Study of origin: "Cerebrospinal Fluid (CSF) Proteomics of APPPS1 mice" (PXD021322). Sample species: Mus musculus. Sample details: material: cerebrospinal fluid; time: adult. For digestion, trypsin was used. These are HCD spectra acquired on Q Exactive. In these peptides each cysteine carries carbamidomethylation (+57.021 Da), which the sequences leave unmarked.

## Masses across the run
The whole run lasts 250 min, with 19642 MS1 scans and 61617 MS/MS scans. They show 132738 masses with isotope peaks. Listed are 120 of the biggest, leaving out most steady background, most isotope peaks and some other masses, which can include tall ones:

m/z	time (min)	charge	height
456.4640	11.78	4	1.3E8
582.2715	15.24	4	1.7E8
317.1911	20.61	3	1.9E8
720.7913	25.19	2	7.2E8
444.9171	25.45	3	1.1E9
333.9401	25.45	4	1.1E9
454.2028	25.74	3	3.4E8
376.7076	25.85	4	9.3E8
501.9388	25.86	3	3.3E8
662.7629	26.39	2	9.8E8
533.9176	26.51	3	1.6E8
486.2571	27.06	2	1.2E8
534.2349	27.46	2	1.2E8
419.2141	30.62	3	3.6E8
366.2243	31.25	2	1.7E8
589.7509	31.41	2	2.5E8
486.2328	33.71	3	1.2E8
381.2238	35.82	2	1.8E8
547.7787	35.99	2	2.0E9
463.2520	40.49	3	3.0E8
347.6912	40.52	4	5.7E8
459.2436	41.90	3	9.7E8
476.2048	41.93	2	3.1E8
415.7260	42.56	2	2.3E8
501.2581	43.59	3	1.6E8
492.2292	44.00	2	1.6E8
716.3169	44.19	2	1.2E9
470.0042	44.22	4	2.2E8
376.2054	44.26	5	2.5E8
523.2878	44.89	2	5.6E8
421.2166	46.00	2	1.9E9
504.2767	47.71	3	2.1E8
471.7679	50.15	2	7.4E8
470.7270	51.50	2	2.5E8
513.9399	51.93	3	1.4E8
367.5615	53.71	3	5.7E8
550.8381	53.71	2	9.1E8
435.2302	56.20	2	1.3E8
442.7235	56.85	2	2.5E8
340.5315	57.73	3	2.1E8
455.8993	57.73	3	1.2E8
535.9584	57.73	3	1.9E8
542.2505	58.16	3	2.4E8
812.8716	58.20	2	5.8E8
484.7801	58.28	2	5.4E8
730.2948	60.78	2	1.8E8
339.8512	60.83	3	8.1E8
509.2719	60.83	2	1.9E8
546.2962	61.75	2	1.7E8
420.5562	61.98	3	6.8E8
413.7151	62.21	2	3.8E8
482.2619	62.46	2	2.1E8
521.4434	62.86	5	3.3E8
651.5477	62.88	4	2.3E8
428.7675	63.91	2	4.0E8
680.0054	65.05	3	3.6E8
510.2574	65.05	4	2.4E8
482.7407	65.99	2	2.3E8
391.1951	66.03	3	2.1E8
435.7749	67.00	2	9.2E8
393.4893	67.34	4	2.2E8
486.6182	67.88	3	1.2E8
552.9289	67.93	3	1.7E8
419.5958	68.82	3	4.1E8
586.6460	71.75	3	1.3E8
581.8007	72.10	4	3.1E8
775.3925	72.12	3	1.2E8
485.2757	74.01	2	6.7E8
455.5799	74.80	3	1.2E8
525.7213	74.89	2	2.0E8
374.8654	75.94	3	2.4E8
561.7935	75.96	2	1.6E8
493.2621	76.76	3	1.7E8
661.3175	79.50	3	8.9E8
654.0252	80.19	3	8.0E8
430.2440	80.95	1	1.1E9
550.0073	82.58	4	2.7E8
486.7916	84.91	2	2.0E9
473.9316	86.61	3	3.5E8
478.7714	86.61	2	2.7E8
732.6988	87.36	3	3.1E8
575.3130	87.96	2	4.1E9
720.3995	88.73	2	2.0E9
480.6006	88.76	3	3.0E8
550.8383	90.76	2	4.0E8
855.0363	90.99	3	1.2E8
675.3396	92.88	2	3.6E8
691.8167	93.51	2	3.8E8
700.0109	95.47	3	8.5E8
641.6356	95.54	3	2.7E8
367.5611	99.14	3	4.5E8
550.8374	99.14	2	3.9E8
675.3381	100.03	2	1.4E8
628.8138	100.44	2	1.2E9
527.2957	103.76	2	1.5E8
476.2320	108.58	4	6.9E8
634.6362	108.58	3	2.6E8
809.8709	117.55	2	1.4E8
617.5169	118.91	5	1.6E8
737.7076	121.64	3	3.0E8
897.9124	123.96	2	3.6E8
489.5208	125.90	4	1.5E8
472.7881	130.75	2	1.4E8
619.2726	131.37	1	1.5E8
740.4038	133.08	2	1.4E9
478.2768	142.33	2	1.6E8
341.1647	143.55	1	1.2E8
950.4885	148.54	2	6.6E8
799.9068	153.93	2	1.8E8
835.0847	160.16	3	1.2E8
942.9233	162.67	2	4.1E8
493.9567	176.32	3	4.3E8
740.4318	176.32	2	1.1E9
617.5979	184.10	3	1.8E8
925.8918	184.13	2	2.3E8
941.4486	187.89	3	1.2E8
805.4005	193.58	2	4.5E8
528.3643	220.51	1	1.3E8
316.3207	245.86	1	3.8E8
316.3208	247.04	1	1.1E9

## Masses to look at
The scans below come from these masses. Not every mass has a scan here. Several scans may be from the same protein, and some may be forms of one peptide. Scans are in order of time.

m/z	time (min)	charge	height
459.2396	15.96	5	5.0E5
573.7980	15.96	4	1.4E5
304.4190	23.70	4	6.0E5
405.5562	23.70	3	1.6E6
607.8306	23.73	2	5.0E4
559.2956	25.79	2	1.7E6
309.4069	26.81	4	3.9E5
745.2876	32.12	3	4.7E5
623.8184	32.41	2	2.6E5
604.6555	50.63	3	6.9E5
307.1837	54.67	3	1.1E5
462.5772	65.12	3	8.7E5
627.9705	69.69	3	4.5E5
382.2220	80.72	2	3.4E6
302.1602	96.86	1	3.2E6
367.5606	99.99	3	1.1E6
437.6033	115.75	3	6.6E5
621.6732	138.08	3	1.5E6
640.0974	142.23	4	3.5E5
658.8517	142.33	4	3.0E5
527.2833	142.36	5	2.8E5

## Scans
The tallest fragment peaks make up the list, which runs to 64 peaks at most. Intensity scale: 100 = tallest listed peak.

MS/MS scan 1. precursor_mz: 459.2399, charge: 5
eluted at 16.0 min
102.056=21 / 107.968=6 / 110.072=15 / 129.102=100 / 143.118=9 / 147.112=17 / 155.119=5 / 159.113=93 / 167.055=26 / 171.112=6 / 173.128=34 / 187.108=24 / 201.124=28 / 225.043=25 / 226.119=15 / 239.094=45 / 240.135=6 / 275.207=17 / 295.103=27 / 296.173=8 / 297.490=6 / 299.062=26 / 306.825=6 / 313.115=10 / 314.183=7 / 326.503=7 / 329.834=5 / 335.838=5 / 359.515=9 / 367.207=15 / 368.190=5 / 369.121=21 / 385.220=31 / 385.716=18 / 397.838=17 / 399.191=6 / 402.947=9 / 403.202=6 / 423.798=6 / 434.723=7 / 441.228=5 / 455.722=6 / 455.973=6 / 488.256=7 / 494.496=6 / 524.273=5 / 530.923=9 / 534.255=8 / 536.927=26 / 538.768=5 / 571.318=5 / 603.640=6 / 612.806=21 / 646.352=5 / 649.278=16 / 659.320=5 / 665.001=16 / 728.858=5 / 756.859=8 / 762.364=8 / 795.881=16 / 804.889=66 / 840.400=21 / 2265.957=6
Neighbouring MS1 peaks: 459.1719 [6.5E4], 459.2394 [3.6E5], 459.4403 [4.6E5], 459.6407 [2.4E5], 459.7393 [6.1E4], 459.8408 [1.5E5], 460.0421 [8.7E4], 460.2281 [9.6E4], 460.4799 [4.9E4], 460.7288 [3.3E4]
Putative peptide: LSVANKAPGTEGQQHQANGEKK
Conf.: strong, 90%
Could also be: none found
Protein: Protein lifeguard 2 (Faim2, Q8K097)
Annotated peaks:
- 102.06: E immonium
- 110.07: H immonium
- 129.10: y(1)-H2O+
- 147.11: y(1)+
- 173.13: a(2)+
- 201.12: b(2)+
- 226.12: internal APG
- 275.21: y(2)+
- 314.18: internal ANK
- 385.22: internal ANKA
- 536.93: y(15)+++
- 612.81: y(11)++
- 646.35: y(6)+
- 665.00: y(19)+++
- 795.88: y(15)-H2O++
- 804.89: y(15)++
- 840.40: y(16)++

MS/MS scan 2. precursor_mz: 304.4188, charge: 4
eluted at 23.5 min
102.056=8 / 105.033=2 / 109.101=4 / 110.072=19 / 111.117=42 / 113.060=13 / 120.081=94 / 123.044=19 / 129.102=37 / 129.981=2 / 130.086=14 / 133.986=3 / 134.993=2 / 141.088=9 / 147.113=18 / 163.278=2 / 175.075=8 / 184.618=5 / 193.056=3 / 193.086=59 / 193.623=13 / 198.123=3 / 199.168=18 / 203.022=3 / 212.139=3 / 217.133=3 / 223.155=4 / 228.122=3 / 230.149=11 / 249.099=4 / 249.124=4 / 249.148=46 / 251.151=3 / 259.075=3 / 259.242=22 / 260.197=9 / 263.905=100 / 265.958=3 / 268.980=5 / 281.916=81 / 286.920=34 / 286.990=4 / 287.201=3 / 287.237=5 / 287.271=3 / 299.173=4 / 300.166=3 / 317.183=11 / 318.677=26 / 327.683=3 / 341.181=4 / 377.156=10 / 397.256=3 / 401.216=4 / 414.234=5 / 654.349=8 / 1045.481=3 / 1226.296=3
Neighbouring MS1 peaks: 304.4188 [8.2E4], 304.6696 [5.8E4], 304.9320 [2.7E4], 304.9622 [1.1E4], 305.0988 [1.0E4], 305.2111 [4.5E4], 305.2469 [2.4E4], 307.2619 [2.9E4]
Putative peptide: TKSPFEQHIK
Conf.: very strong, 99%
Could also be: none found
Protein: Protein FAM3C (Fam3c, Q91VU0)
Annotated peaks:
- 102.06: E immonium
- 110.07: H immonium
- 120.08: F immonium
- 129.10: y(1)-H2O+
- 130.09: y(1)-NH3+
- 147.11: y(1)+
- 212.14: b(2)-H2O+
- 230.15: b(2)+
- 260.20: y(2)+
- 299.17: b(3)-H2O+
- 300.17: y(7)+++
- 317.18: b(3)+
- 318.68: y(5)-H2O++
- 327.68: y(5)++
- 397.26: y(3)+
- 401.22: y(6)++
- 414.23: b(4)+

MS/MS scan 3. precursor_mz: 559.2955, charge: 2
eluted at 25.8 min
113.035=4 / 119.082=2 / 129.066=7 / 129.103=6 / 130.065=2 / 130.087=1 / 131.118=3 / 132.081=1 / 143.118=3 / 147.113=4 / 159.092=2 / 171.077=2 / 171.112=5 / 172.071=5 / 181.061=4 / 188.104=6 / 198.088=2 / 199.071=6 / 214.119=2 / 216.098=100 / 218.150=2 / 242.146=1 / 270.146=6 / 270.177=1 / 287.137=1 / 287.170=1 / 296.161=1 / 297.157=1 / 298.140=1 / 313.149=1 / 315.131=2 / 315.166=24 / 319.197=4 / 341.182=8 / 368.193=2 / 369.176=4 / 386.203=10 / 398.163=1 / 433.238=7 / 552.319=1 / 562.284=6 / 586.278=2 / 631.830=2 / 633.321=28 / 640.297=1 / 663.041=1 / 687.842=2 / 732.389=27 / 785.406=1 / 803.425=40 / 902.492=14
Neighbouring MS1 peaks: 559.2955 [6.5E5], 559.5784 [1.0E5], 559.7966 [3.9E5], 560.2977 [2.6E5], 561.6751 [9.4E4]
Putative peptide: TNVAVAENTAK
Conf.: very strong, 99%
Could also be: none found
Protein: Augurin (Ecrg4, Q99LS0)
Annotated peaks:
- 129.10: y(1)-H2O+
- 130.09: y(1)-NH3+
- 143.12: internal VA-CO
- 147.11: y(1)+
- 171.11: internal VA
- 188.10: a(2)+
- 198.09: b(2)-H2O+
- 199.07: b(2)-NH3+
- 214.12: internal NV
- 216.10: b(2)+
- 218.15: y(2)+
- 287.14: internal NTA
- 287.17: a(3)+
- 297.16: b(3)-H2O+
- 298.14: b(3)-NH3+
- 315.13: internal AEN
- 315.17: b(3)+
- 319.20: y(3)+
- 368.19: b(4)-H2O+
- 369.18: b(4)-NH3+
- 386.20: b(4)+
- 433.24: y(4)+
- 562.28: y(5)+
- 633.32: y(6)+
- 732.39: y(7)+
- 803.43: y(8)+
- 902.49: y(9)+

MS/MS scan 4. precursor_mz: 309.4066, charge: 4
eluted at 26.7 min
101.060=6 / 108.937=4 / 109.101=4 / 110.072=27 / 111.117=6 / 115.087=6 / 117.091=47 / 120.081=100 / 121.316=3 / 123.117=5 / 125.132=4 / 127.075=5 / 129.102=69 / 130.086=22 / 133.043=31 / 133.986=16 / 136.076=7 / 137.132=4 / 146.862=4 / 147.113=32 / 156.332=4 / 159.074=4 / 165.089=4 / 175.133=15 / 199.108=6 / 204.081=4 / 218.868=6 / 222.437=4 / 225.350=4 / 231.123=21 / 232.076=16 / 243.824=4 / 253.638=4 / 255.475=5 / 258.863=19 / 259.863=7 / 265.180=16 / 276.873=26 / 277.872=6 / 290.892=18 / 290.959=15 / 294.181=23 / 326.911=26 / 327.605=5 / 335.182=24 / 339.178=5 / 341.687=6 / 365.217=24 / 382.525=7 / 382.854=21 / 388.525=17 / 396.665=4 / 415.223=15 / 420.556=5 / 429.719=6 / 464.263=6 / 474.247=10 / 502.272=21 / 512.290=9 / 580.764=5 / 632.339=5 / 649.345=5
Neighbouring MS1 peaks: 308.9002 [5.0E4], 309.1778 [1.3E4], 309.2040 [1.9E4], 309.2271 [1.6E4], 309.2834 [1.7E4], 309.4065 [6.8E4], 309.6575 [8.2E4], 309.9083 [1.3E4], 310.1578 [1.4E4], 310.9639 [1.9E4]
Putative peptide: ACPEKHFAFK
Conf.: very strong, 99%
Could also be: none found
Protein: Protein FAM3C (Fam3c, Q91VU0)
Annotated peaks:
- 110.07: H immonium
- 120.08: F immonium
- 129.10: y(1)-H2O+
- 130.09: y(1)-NH3+
- 133.04: C(cam) immonium
- 147.11: y(1)+
- 204.08: a(2)+
- 232.08: b(2)+
- 294.18: y(2)+
- 335.18: y(8)+++
- 365.22: y(3)+
- 388.53: y(9)+++
- 502.27: y(8)++
- 512.29: y(4)+
- 649.35: y(5)+

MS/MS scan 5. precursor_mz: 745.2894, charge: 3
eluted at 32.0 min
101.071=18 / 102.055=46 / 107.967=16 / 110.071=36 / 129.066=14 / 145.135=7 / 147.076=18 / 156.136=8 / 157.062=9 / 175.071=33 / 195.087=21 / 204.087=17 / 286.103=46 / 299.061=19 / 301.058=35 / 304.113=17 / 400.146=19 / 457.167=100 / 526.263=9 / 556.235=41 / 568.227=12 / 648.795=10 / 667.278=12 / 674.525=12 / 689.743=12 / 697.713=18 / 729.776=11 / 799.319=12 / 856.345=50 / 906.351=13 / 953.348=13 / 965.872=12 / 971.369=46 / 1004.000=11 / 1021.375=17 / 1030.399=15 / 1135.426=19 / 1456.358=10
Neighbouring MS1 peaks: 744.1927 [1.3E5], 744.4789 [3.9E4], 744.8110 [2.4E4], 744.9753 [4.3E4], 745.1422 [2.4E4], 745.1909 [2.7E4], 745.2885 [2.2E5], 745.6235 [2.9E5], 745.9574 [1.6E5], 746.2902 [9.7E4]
Putative peptide: SSEMARDEDGGQDGDQVGHED
Conf.: very strong, 99%
Could also be: none found
Protein: Proenkephalin-B (Pdyn, O35417)
Annotated peaks:
- 101.07: Q immonium
- 102.06: E immonium
- 110.07: H immonium
- 147.08: a(2)+
- 157.06: b(2)-H2O+
- 175.07: b(2)+
- 195.09: internal GH
- 286.10: b(3)-H2O+
- 304.11: b(3)+
- 400.15: y(3)+
- 457.17: y(4)+
- 556.24: y(5)+
- 568.23: b(11)++
- 667.28: y(6)-NH3+
- 799.32: y(7)+
- 856.35: y(8)+
- 906.35: b(8)+
- 953.35: y(9)-H2O+
- 965.87: y(18)++
- 971.37: y(9)+
- 1021.38: b(9)+
- 1030.40: y(19)++
- 1135.43: b(11)+

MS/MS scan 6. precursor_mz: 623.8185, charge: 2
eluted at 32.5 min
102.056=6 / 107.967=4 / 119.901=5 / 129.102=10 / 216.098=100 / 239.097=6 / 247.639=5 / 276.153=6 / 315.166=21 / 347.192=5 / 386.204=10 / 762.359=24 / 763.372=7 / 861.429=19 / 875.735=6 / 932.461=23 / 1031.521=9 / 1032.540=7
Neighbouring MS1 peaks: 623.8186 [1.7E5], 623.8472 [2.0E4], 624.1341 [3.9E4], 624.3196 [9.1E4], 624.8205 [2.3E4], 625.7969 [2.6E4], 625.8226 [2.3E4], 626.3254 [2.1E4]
Compared with scan 3, the neutral mass is about 129.05 Da heavier. The peaks in common include scan 3's b(2)+, b(3)+ and b(4)+. Moved by the same mass: that scan's y(1)+ to 276.15 (y(2)+ here), y(2)+ to 347.19 (y(3)+ here), y(6)+ to 762.36 (y(7)+ here), y(7)+ to 861.43 (y(8)+ here), y(8)+ to 932.46 (y(9)+ here).
Putative peptide: TNVAVAENTAKE
Conf.: very strong, 99%
Could also be: none found
Protein: Augurin (Ecrg4, Q99LS0)
Annotated peaks:
- 102.06: E immonium
- 216.10: b(2)+
- 276.15: y(2)+
- 315.17: b(3)+
- 347.19: y(3)+
- 386.20: b(4)+
- 762.36: y(7)+
- 861.43: y(8)+
- 932.46: y(9)+
- 1031.52: y(10)+

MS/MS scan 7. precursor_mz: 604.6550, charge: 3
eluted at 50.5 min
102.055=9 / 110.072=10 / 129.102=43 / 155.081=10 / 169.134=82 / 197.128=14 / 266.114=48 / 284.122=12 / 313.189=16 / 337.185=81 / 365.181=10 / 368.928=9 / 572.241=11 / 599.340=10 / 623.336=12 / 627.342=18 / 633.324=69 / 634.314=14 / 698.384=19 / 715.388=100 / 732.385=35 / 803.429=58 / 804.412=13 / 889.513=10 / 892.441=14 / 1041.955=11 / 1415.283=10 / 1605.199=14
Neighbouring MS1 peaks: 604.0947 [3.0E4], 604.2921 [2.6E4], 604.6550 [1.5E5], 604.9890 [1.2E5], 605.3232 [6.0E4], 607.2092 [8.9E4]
Against scan 3, this peptide measures about 694.37 Da heavier. The peaks in common include that scan's y(6)+, y(7)+ and y(8)+.
Putative peptide: EGPVPSKTNVAVAENTAK
Conf.: strong, 90%
Could also be: none found
Protein: Augurin (Ecrg4, Q99LS0)
Annotated peaks:
- 102.06: a(1)+
- 129.10: y(1)-H2O+
- 155.08: internal GP
- 169.13: internal PV-CO
- 197.13: internal PV
- 266.11: b(3)-H2O+
- 284.12: b(3)+
- 313.19: internal PSK
- 365.18: b(4)-H2O+
- 623.34: y(12)++
- 627.34: internal PSKTNV
- 633.32: y(6)+
- 715.39: y(14)++
- 732.39: y(7)+
- 803.43: y(8)+
- 892.44: b(9)-H2O+

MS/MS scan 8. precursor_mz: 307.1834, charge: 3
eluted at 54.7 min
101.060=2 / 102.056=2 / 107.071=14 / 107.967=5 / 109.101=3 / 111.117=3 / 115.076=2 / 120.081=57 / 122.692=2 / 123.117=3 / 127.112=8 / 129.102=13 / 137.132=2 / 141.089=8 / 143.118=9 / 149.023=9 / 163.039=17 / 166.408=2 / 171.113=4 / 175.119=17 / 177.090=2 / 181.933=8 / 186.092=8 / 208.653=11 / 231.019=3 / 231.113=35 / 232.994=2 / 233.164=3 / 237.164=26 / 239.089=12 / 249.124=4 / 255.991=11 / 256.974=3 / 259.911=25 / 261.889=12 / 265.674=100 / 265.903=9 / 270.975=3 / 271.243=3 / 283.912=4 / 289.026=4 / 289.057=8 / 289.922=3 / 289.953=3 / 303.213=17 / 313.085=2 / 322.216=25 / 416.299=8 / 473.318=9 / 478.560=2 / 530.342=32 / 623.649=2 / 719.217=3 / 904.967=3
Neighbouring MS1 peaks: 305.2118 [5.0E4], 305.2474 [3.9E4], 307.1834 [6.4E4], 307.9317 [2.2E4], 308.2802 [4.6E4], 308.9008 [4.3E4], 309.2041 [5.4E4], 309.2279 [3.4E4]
Putative peptide: EFLGGLKR
Conf.: very strong, 99%
Could also be: none found
Protein: Augurin (Ecrg4, Q99LS0)
Annotated peaks:
- 102.06: a(1)+
- 120.08: F immonium
- 143.12: internal LG-CO
- 171.11: internal LG
- 175.12: y(1)+
- 208.65: y(3)++
- 237.16: y(4)++
- 249.12: a(2)+
- 265.67: y(5)++
- 303.21: y(2)+
- 322.22: y(6)++
- 416.30: y(3)+
- 473.32: y(4)+
- 530.34: y(5)+

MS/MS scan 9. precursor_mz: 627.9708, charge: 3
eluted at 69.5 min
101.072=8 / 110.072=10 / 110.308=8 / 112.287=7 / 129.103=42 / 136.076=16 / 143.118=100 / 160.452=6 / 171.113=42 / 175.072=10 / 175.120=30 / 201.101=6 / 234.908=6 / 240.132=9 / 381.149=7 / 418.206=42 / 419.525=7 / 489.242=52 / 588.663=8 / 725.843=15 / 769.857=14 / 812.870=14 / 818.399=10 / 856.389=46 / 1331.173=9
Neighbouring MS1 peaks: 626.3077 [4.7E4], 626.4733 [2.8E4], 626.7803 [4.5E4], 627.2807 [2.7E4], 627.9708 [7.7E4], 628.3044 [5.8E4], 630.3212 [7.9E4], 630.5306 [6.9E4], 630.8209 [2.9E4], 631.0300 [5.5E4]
Putative peptide: GLSSSFGNGKESELAGADR
Conf.: strong, 90%
Could also be: none found
Protein: Proenkephalin-B (Pdyn, O35417)
Annotated peaks:
- 143.12: a(2)+
- 171.11: b(2)+
- 175.07: internal SS
- 175.12: y(1)+
- 240.13: b(3)-H2O+
- 418.21: y(4)+
- 489.24: y(5)+
- 725.84: y(14)++
- 812.87: y(16)++
- 818.40: y(8)+
- 856.39: y(17)++

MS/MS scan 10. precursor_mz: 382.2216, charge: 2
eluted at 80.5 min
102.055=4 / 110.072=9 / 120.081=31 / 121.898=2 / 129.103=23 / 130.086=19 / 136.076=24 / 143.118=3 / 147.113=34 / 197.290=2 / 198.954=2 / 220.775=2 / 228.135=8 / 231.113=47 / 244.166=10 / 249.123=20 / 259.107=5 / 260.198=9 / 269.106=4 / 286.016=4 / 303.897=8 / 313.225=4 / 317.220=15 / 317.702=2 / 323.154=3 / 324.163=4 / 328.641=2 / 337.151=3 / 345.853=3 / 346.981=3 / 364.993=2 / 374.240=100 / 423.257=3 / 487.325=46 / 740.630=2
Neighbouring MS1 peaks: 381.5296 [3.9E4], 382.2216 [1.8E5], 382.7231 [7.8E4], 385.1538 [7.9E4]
Compared with scan 8, this peptide measures about 156.10 Da lighter. Moved by the same mass, divided by the ion's charge: scan 8's y(2)+ to 147.11 (y(1)+ here), y(3)+ to 260.20 (y(2)+ here), y(4)+ to 317.22 (y(3)+ here), y(5)+ to 374.24 (y(4)+ here), y(6)++ to 244.17 (y(5)++ here).
Putative peptide: EFLGGLK
Conf.: very strong, 99%
Could also be: none found
Protein: Augurin (Ecrg4, Q99LS0)
Annotated peaks:
- 102.06: a(1)+
- 120.08: F immonium
- 129.10: y(1)-H2O+
- 130.09: y(1)-NH3+
- 147.11: y(1)+
- 228.14: internal LGG
- 244.17: y(5)++
- 249.12: a(2)+
- 259.11: b(2)-H2O+
- 260.20: y(2)+
- 317.22: y(3)+
- 317.70: y(6)++
- 374.24: y(4)+
- 487.33: y(5)+

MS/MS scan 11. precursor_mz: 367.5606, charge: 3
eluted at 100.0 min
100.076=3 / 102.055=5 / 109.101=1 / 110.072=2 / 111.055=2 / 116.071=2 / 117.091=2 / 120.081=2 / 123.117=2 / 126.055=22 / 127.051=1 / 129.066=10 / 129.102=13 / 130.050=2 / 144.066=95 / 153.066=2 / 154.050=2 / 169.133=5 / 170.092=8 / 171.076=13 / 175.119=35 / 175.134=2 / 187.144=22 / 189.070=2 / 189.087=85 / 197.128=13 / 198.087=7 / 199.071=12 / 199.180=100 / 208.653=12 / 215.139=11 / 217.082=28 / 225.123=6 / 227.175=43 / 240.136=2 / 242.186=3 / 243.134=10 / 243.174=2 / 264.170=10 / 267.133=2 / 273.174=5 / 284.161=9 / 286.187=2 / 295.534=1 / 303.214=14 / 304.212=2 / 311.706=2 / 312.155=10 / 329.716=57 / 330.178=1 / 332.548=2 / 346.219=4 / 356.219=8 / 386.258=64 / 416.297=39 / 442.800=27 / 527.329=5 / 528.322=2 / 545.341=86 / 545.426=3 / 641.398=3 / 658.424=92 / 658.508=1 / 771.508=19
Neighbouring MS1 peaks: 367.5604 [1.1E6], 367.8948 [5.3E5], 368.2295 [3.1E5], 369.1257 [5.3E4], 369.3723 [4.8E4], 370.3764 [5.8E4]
Putative peptide: EISLLKELR
Conf.: moderate, 70%
Could also be: EISLLEKLR [very weak, 30%]
The order of two neighbouring residues is in doubt.
Protein: Cyclin-dependent kinase 1 (Cdk1, P11440), if the peptide is right
Annotated peaks, taking the likeliest candidate:
- 102.06: a(1)+
- 175.12: y(1)+
- 215.14: a(2)+
- 225.12: b(2)-H2O+
- 243.13: b(2)+
- 264.17: y(4)-H2O++
- 273.17: y(4)++
- 312.16: b(3)-H2O+
- 329.72: y(5)++
- 386.26: y(6)++
- 527.33: y(4)-H2O+
- 545.34: y(4)+
- 641.40: y(5)-NH3+
- 658.42: y(5)+
- 771.51: y(6)+

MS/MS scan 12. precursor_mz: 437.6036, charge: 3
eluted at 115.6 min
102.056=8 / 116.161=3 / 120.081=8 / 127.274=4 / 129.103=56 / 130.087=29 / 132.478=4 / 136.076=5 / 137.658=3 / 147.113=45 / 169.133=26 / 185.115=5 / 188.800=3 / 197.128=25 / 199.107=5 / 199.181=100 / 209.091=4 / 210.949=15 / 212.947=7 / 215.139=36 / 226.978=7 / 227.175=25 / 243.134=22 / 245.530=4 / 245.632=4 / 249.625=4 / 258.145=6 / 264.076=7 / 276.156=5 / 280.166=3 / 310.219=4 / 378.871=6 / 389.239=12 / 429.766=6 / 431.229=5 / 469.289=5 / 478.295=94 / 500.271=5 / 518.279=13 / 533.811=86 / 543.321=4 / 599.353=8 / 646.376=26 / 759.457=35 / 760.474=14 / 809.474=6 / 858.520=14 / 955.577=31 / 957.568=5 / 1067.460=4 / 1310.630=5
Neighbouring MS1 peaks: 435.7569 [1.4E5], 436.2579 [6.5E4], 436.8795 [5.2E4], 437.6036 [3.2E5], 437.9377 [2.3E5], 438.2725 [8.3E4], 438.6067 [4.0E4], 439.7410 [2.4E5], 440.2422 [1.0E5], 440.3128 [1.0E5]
Putative peptide: LLEPVLKELEK
Conf.: very strong, 99%
Could also be: none found
Protein: Proenkephalin-B (Pdyn, O35417)
Annotated peaks:
- 102.06: E immonium
- 129.10: y(1)-H2O+
- 130.09: y(1)-NH3+
- 147.11: y(1)+
- 169.13: internal PV-CO
- 197.13: internal PV
- 199.18: a(2)+
- 215.14: internal LE-CO
- 227.18: b(2)+
- 243.13: internal LE
- 258.15: y(2)-H2O+
- 276.16: y(2)+
- 389.24: y(3)+
- 429.77: y(7)++
- 469.29: y(8)-H2O++
- 478.30: y(8)++
- 500.27: y(4)-H2O+
- 518.28: y(4)+
- 533.81: y(9)-H2O++
- 599.35: y(10)++
- 646.38: y(5)+
- 759.46: y(6)+
- 858.52: y(7)+
- 955.58: y(8)+

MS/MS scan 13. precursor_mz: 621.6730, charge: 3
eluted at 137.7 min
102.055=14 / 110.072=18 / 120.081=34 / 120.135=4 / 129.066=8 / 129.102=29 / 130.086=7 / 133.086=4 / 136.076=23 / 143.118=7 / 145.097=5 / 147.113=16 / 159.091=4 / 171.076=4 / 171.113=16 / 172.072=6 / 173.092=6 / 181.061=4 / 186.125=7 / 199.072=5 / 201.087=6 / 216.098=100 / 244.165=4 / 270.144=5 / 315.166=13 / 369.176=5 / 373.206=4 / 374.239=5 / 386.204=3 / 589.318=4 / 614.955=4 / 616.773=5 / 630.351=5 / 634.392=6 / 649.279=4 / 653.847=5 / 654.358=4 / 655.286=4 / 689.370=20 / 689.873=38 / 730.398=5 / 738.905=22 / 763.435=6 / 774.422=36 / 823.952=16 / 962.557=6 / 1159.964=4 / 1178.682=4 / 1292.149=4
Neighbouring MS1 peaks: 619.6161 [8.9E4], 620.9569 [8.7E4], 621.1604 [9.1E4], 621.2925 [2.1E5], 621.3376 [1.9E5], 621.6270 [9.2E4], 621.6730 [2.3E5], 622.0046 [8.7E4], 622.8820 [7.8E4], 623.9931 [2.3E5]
Putative peptide: TNVAVAENTAKEFLGGLK isolated at M+1
Conf.: very strong, 99%
Could also be: none found
Protein: Augurin (Ecrg4, Q99LS0)
Annotated peaks:
- 102.06: E immonium
- 120.08: F immonium
- 129.10: y(1)-H2O+
- 130.09: y(1)-NH3+
- 143.12: internal VA-CO
- 145.10: internal TA-CO
- 147.11: y(1)+
- 171.11: internal VA
- 173.09: internal TA
- 199.07: b(2)-NH3+
- 201.09: internal AE
- 216.10: b(2)+
- 244.17: y(5)++
- 315.17: b(3)+
- 369.18: b(4)-NH3+
- 374.24: y(4)+
- 386.20: b(4)+
- 634.39: y(6)+
- 653.85: y(12)++
- 689.37: y(13)++
- 689.87: y(13)++ 13C
- 730.40: y(14)-NH3++
- 738.91: y(14)++
- 763.44: y(7)+
- 774.42: y(15)++
- 823.95: y(16)++
- 962.56: y(9)+

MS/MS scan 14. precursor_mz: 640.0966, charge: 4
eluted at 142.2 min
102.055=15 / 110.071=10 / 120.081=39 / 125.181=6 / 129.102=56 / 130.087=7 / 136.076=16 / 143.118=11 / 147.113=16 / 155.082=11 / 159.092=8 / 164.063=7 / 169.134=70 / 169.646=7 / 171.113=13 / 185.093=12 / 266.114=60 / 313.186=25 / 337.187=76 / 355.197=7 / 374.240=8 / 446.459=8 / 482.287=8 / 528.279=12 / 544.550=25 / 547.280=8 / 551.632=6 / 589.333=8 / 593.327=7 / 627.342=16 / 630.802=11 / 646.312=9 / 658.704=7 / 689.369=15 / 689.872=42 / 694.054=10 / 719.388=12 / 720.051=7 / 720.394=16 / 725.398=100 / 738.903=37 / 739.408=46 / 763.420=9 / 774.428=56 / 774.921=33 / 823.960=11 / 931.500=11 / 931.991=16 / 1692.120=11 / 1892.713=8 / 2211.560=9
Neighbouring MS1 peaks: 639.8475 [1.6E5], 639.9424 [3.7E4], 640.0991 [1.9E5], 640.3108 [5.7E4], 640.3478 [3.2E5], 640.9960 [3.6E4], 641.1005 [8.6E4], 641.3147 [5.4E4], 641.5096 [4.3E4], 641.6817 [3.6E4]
Putative peptide: EGPVPSKTNVAVAENTAKEFLGGLK isolated at M+1
Conf.: moderate, 65%
Could also be: EGPVPSKTN(deam)VAVAENTAKEFLGGLK [very weak, 20%]
Either deamidation, or the instrument picked a heavier isotope.
Protein: Augurin (Ecrg4, Q99LS0)
Annotated peaks, taking the likeliest candidate:
- 102.06: a(1)+
- 120.08: F immonium
- 129.10: y(1)-H2O+
- 130.09: y(1)-NH3+
- 147.11: y(1)+
- 266.11: b(3)-H2O+
- 313.19: internal PSK
- 374.24: y(4)+
- 528.28: internal PSKTN
- 589.33: y(11)++
- 593.33: y(23)++++
- 627.34: internal PSKTNV
- 689.37: y(13)++
- 689.87: y(13)++ 13C
- 725.40: y(21)+++
- 738.90: y(14)++
- 739.41: y(14)++ 13C
- 774.43: y(15)++
- 823.96: y(16)++
- 931.50: y(18)++

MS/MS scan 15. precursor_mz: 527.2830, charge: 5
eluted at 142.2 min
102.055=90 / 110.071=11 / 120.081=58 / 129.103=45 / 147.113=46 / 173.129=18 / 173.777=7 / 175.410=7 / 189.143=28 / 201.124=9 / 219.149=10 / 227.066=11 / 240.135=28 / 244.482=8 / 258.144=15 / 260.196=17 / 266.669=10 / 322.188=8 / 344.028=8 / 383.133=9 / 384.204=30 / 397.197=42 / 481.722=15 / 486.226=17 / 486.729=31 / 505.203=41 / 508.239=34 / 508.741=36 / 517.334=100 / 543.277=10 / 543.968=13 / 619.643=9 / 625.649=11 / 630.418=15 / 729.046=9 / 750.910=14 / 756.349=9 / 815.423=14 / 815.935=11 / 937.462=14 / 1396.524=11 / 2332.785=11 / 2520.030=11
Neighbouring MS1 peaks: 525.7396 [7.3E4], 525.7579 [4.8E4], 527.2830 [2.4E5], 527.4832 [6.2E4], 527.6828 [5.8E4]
Putative peptide: VFHILDKDKSGFIEEDELGSILK
Conf.: strong, 90%
Could also be: none found
Protein: Parvalbumin alpha (Pvalb, P32848)
Annotated peaks:
- 102.06: E immonium
- 110.07: H immonium
- 120.08: F immonium
- 129.10: y(1)-H2O+
- 147.11: y(1)+
- 219.15: a(2)+
- 240.14: internal LGS-H2O
- 258.14: internal LGS
- 260.20: y(2)+
- 384.20: b(3)+
- 517.33: y(5)+
- 543.97: b(14)+++
- 630.42: y(6)+
- 750.91: b(13)++
- 815.42: b(14)++
- 937.46: b(16)++

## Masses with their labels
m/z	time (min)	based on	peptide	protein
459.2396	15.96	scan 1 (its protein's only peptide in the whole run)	LSVANKAPGTEGQQHQANGEKK	Faim2 (rests on one peptide)
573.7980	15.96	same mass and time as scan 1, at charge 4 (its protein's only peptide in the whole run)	LSVANKAPGTEGQQHQANGEKK	Faim2 (rests on one peptide)
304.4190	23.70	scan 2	TKSPFEQHIK	Fam3c
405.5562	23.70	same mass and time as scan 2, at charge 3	TKSPFEQHIK	Fam3c
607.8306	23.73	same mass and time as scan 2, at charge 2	TKSPFEQHIK	Fam3c
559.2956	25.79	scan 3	TNVAVAENTAK	Ecrg4
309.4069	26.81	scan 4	ACPEKHFAFK	Fam3c
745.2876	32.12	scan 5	SSEMARDEDGGQDGDQVGHED	Pdyn
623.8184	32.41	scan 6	TNVAVAENTAKE	Ecrg4
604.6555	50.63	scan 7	EGPVPSKTNVAVAENTAK	Ecrg4
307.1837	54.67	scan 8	EFLGGLKR	Ecrg4
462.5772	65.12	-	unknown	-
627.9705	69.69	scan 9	GLSSSFGNGKESELAGADR	Pdyn
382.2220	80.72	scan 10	EFLGGLK	Ecrg4
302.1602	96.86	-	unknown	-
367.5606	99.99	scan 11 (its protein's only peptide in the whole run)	EISLLKELR (uncertain)	Cdk1, if the peptide is right (rests on one peptide)
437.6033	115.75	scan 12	LLEPVLKELEK	Pdyn
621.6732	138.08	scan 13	TNVAVAENTAKEFLGGLK isolated at M+1	Ecrg4
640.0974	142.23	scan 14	EGPVPSKTNVAVAENTAKEFLGGLK isolated at M+1 (uncertain)	Ecrg4
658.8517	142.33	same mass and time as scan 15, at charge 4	VFHILDKDKSGFIEEDELGSILK	Pvalb
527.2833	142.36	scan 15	VFHILDKDKSGFIEEDELGSILK	Pvalb

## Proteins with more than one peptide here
- Scans 2 and 4: 2 peptides of Protein FAM3C (Fam3c, Q91VU0). These scans cover residues 63-72 and 192-201 of its 227 residues.
- Scans 3, 6, 7, 8, 10, 13 and 14: 7 peptides of Augurin (Ecrg4, Q99LS0). These scans cover residues 42-67 of its 148 residues.
- Scans 5, 9 and 12: 3 peptides of Proenkephalin-B (Pdyn, O35417). These scans cover residues 99-109, 123-141 and 177-197 of its 248 residues.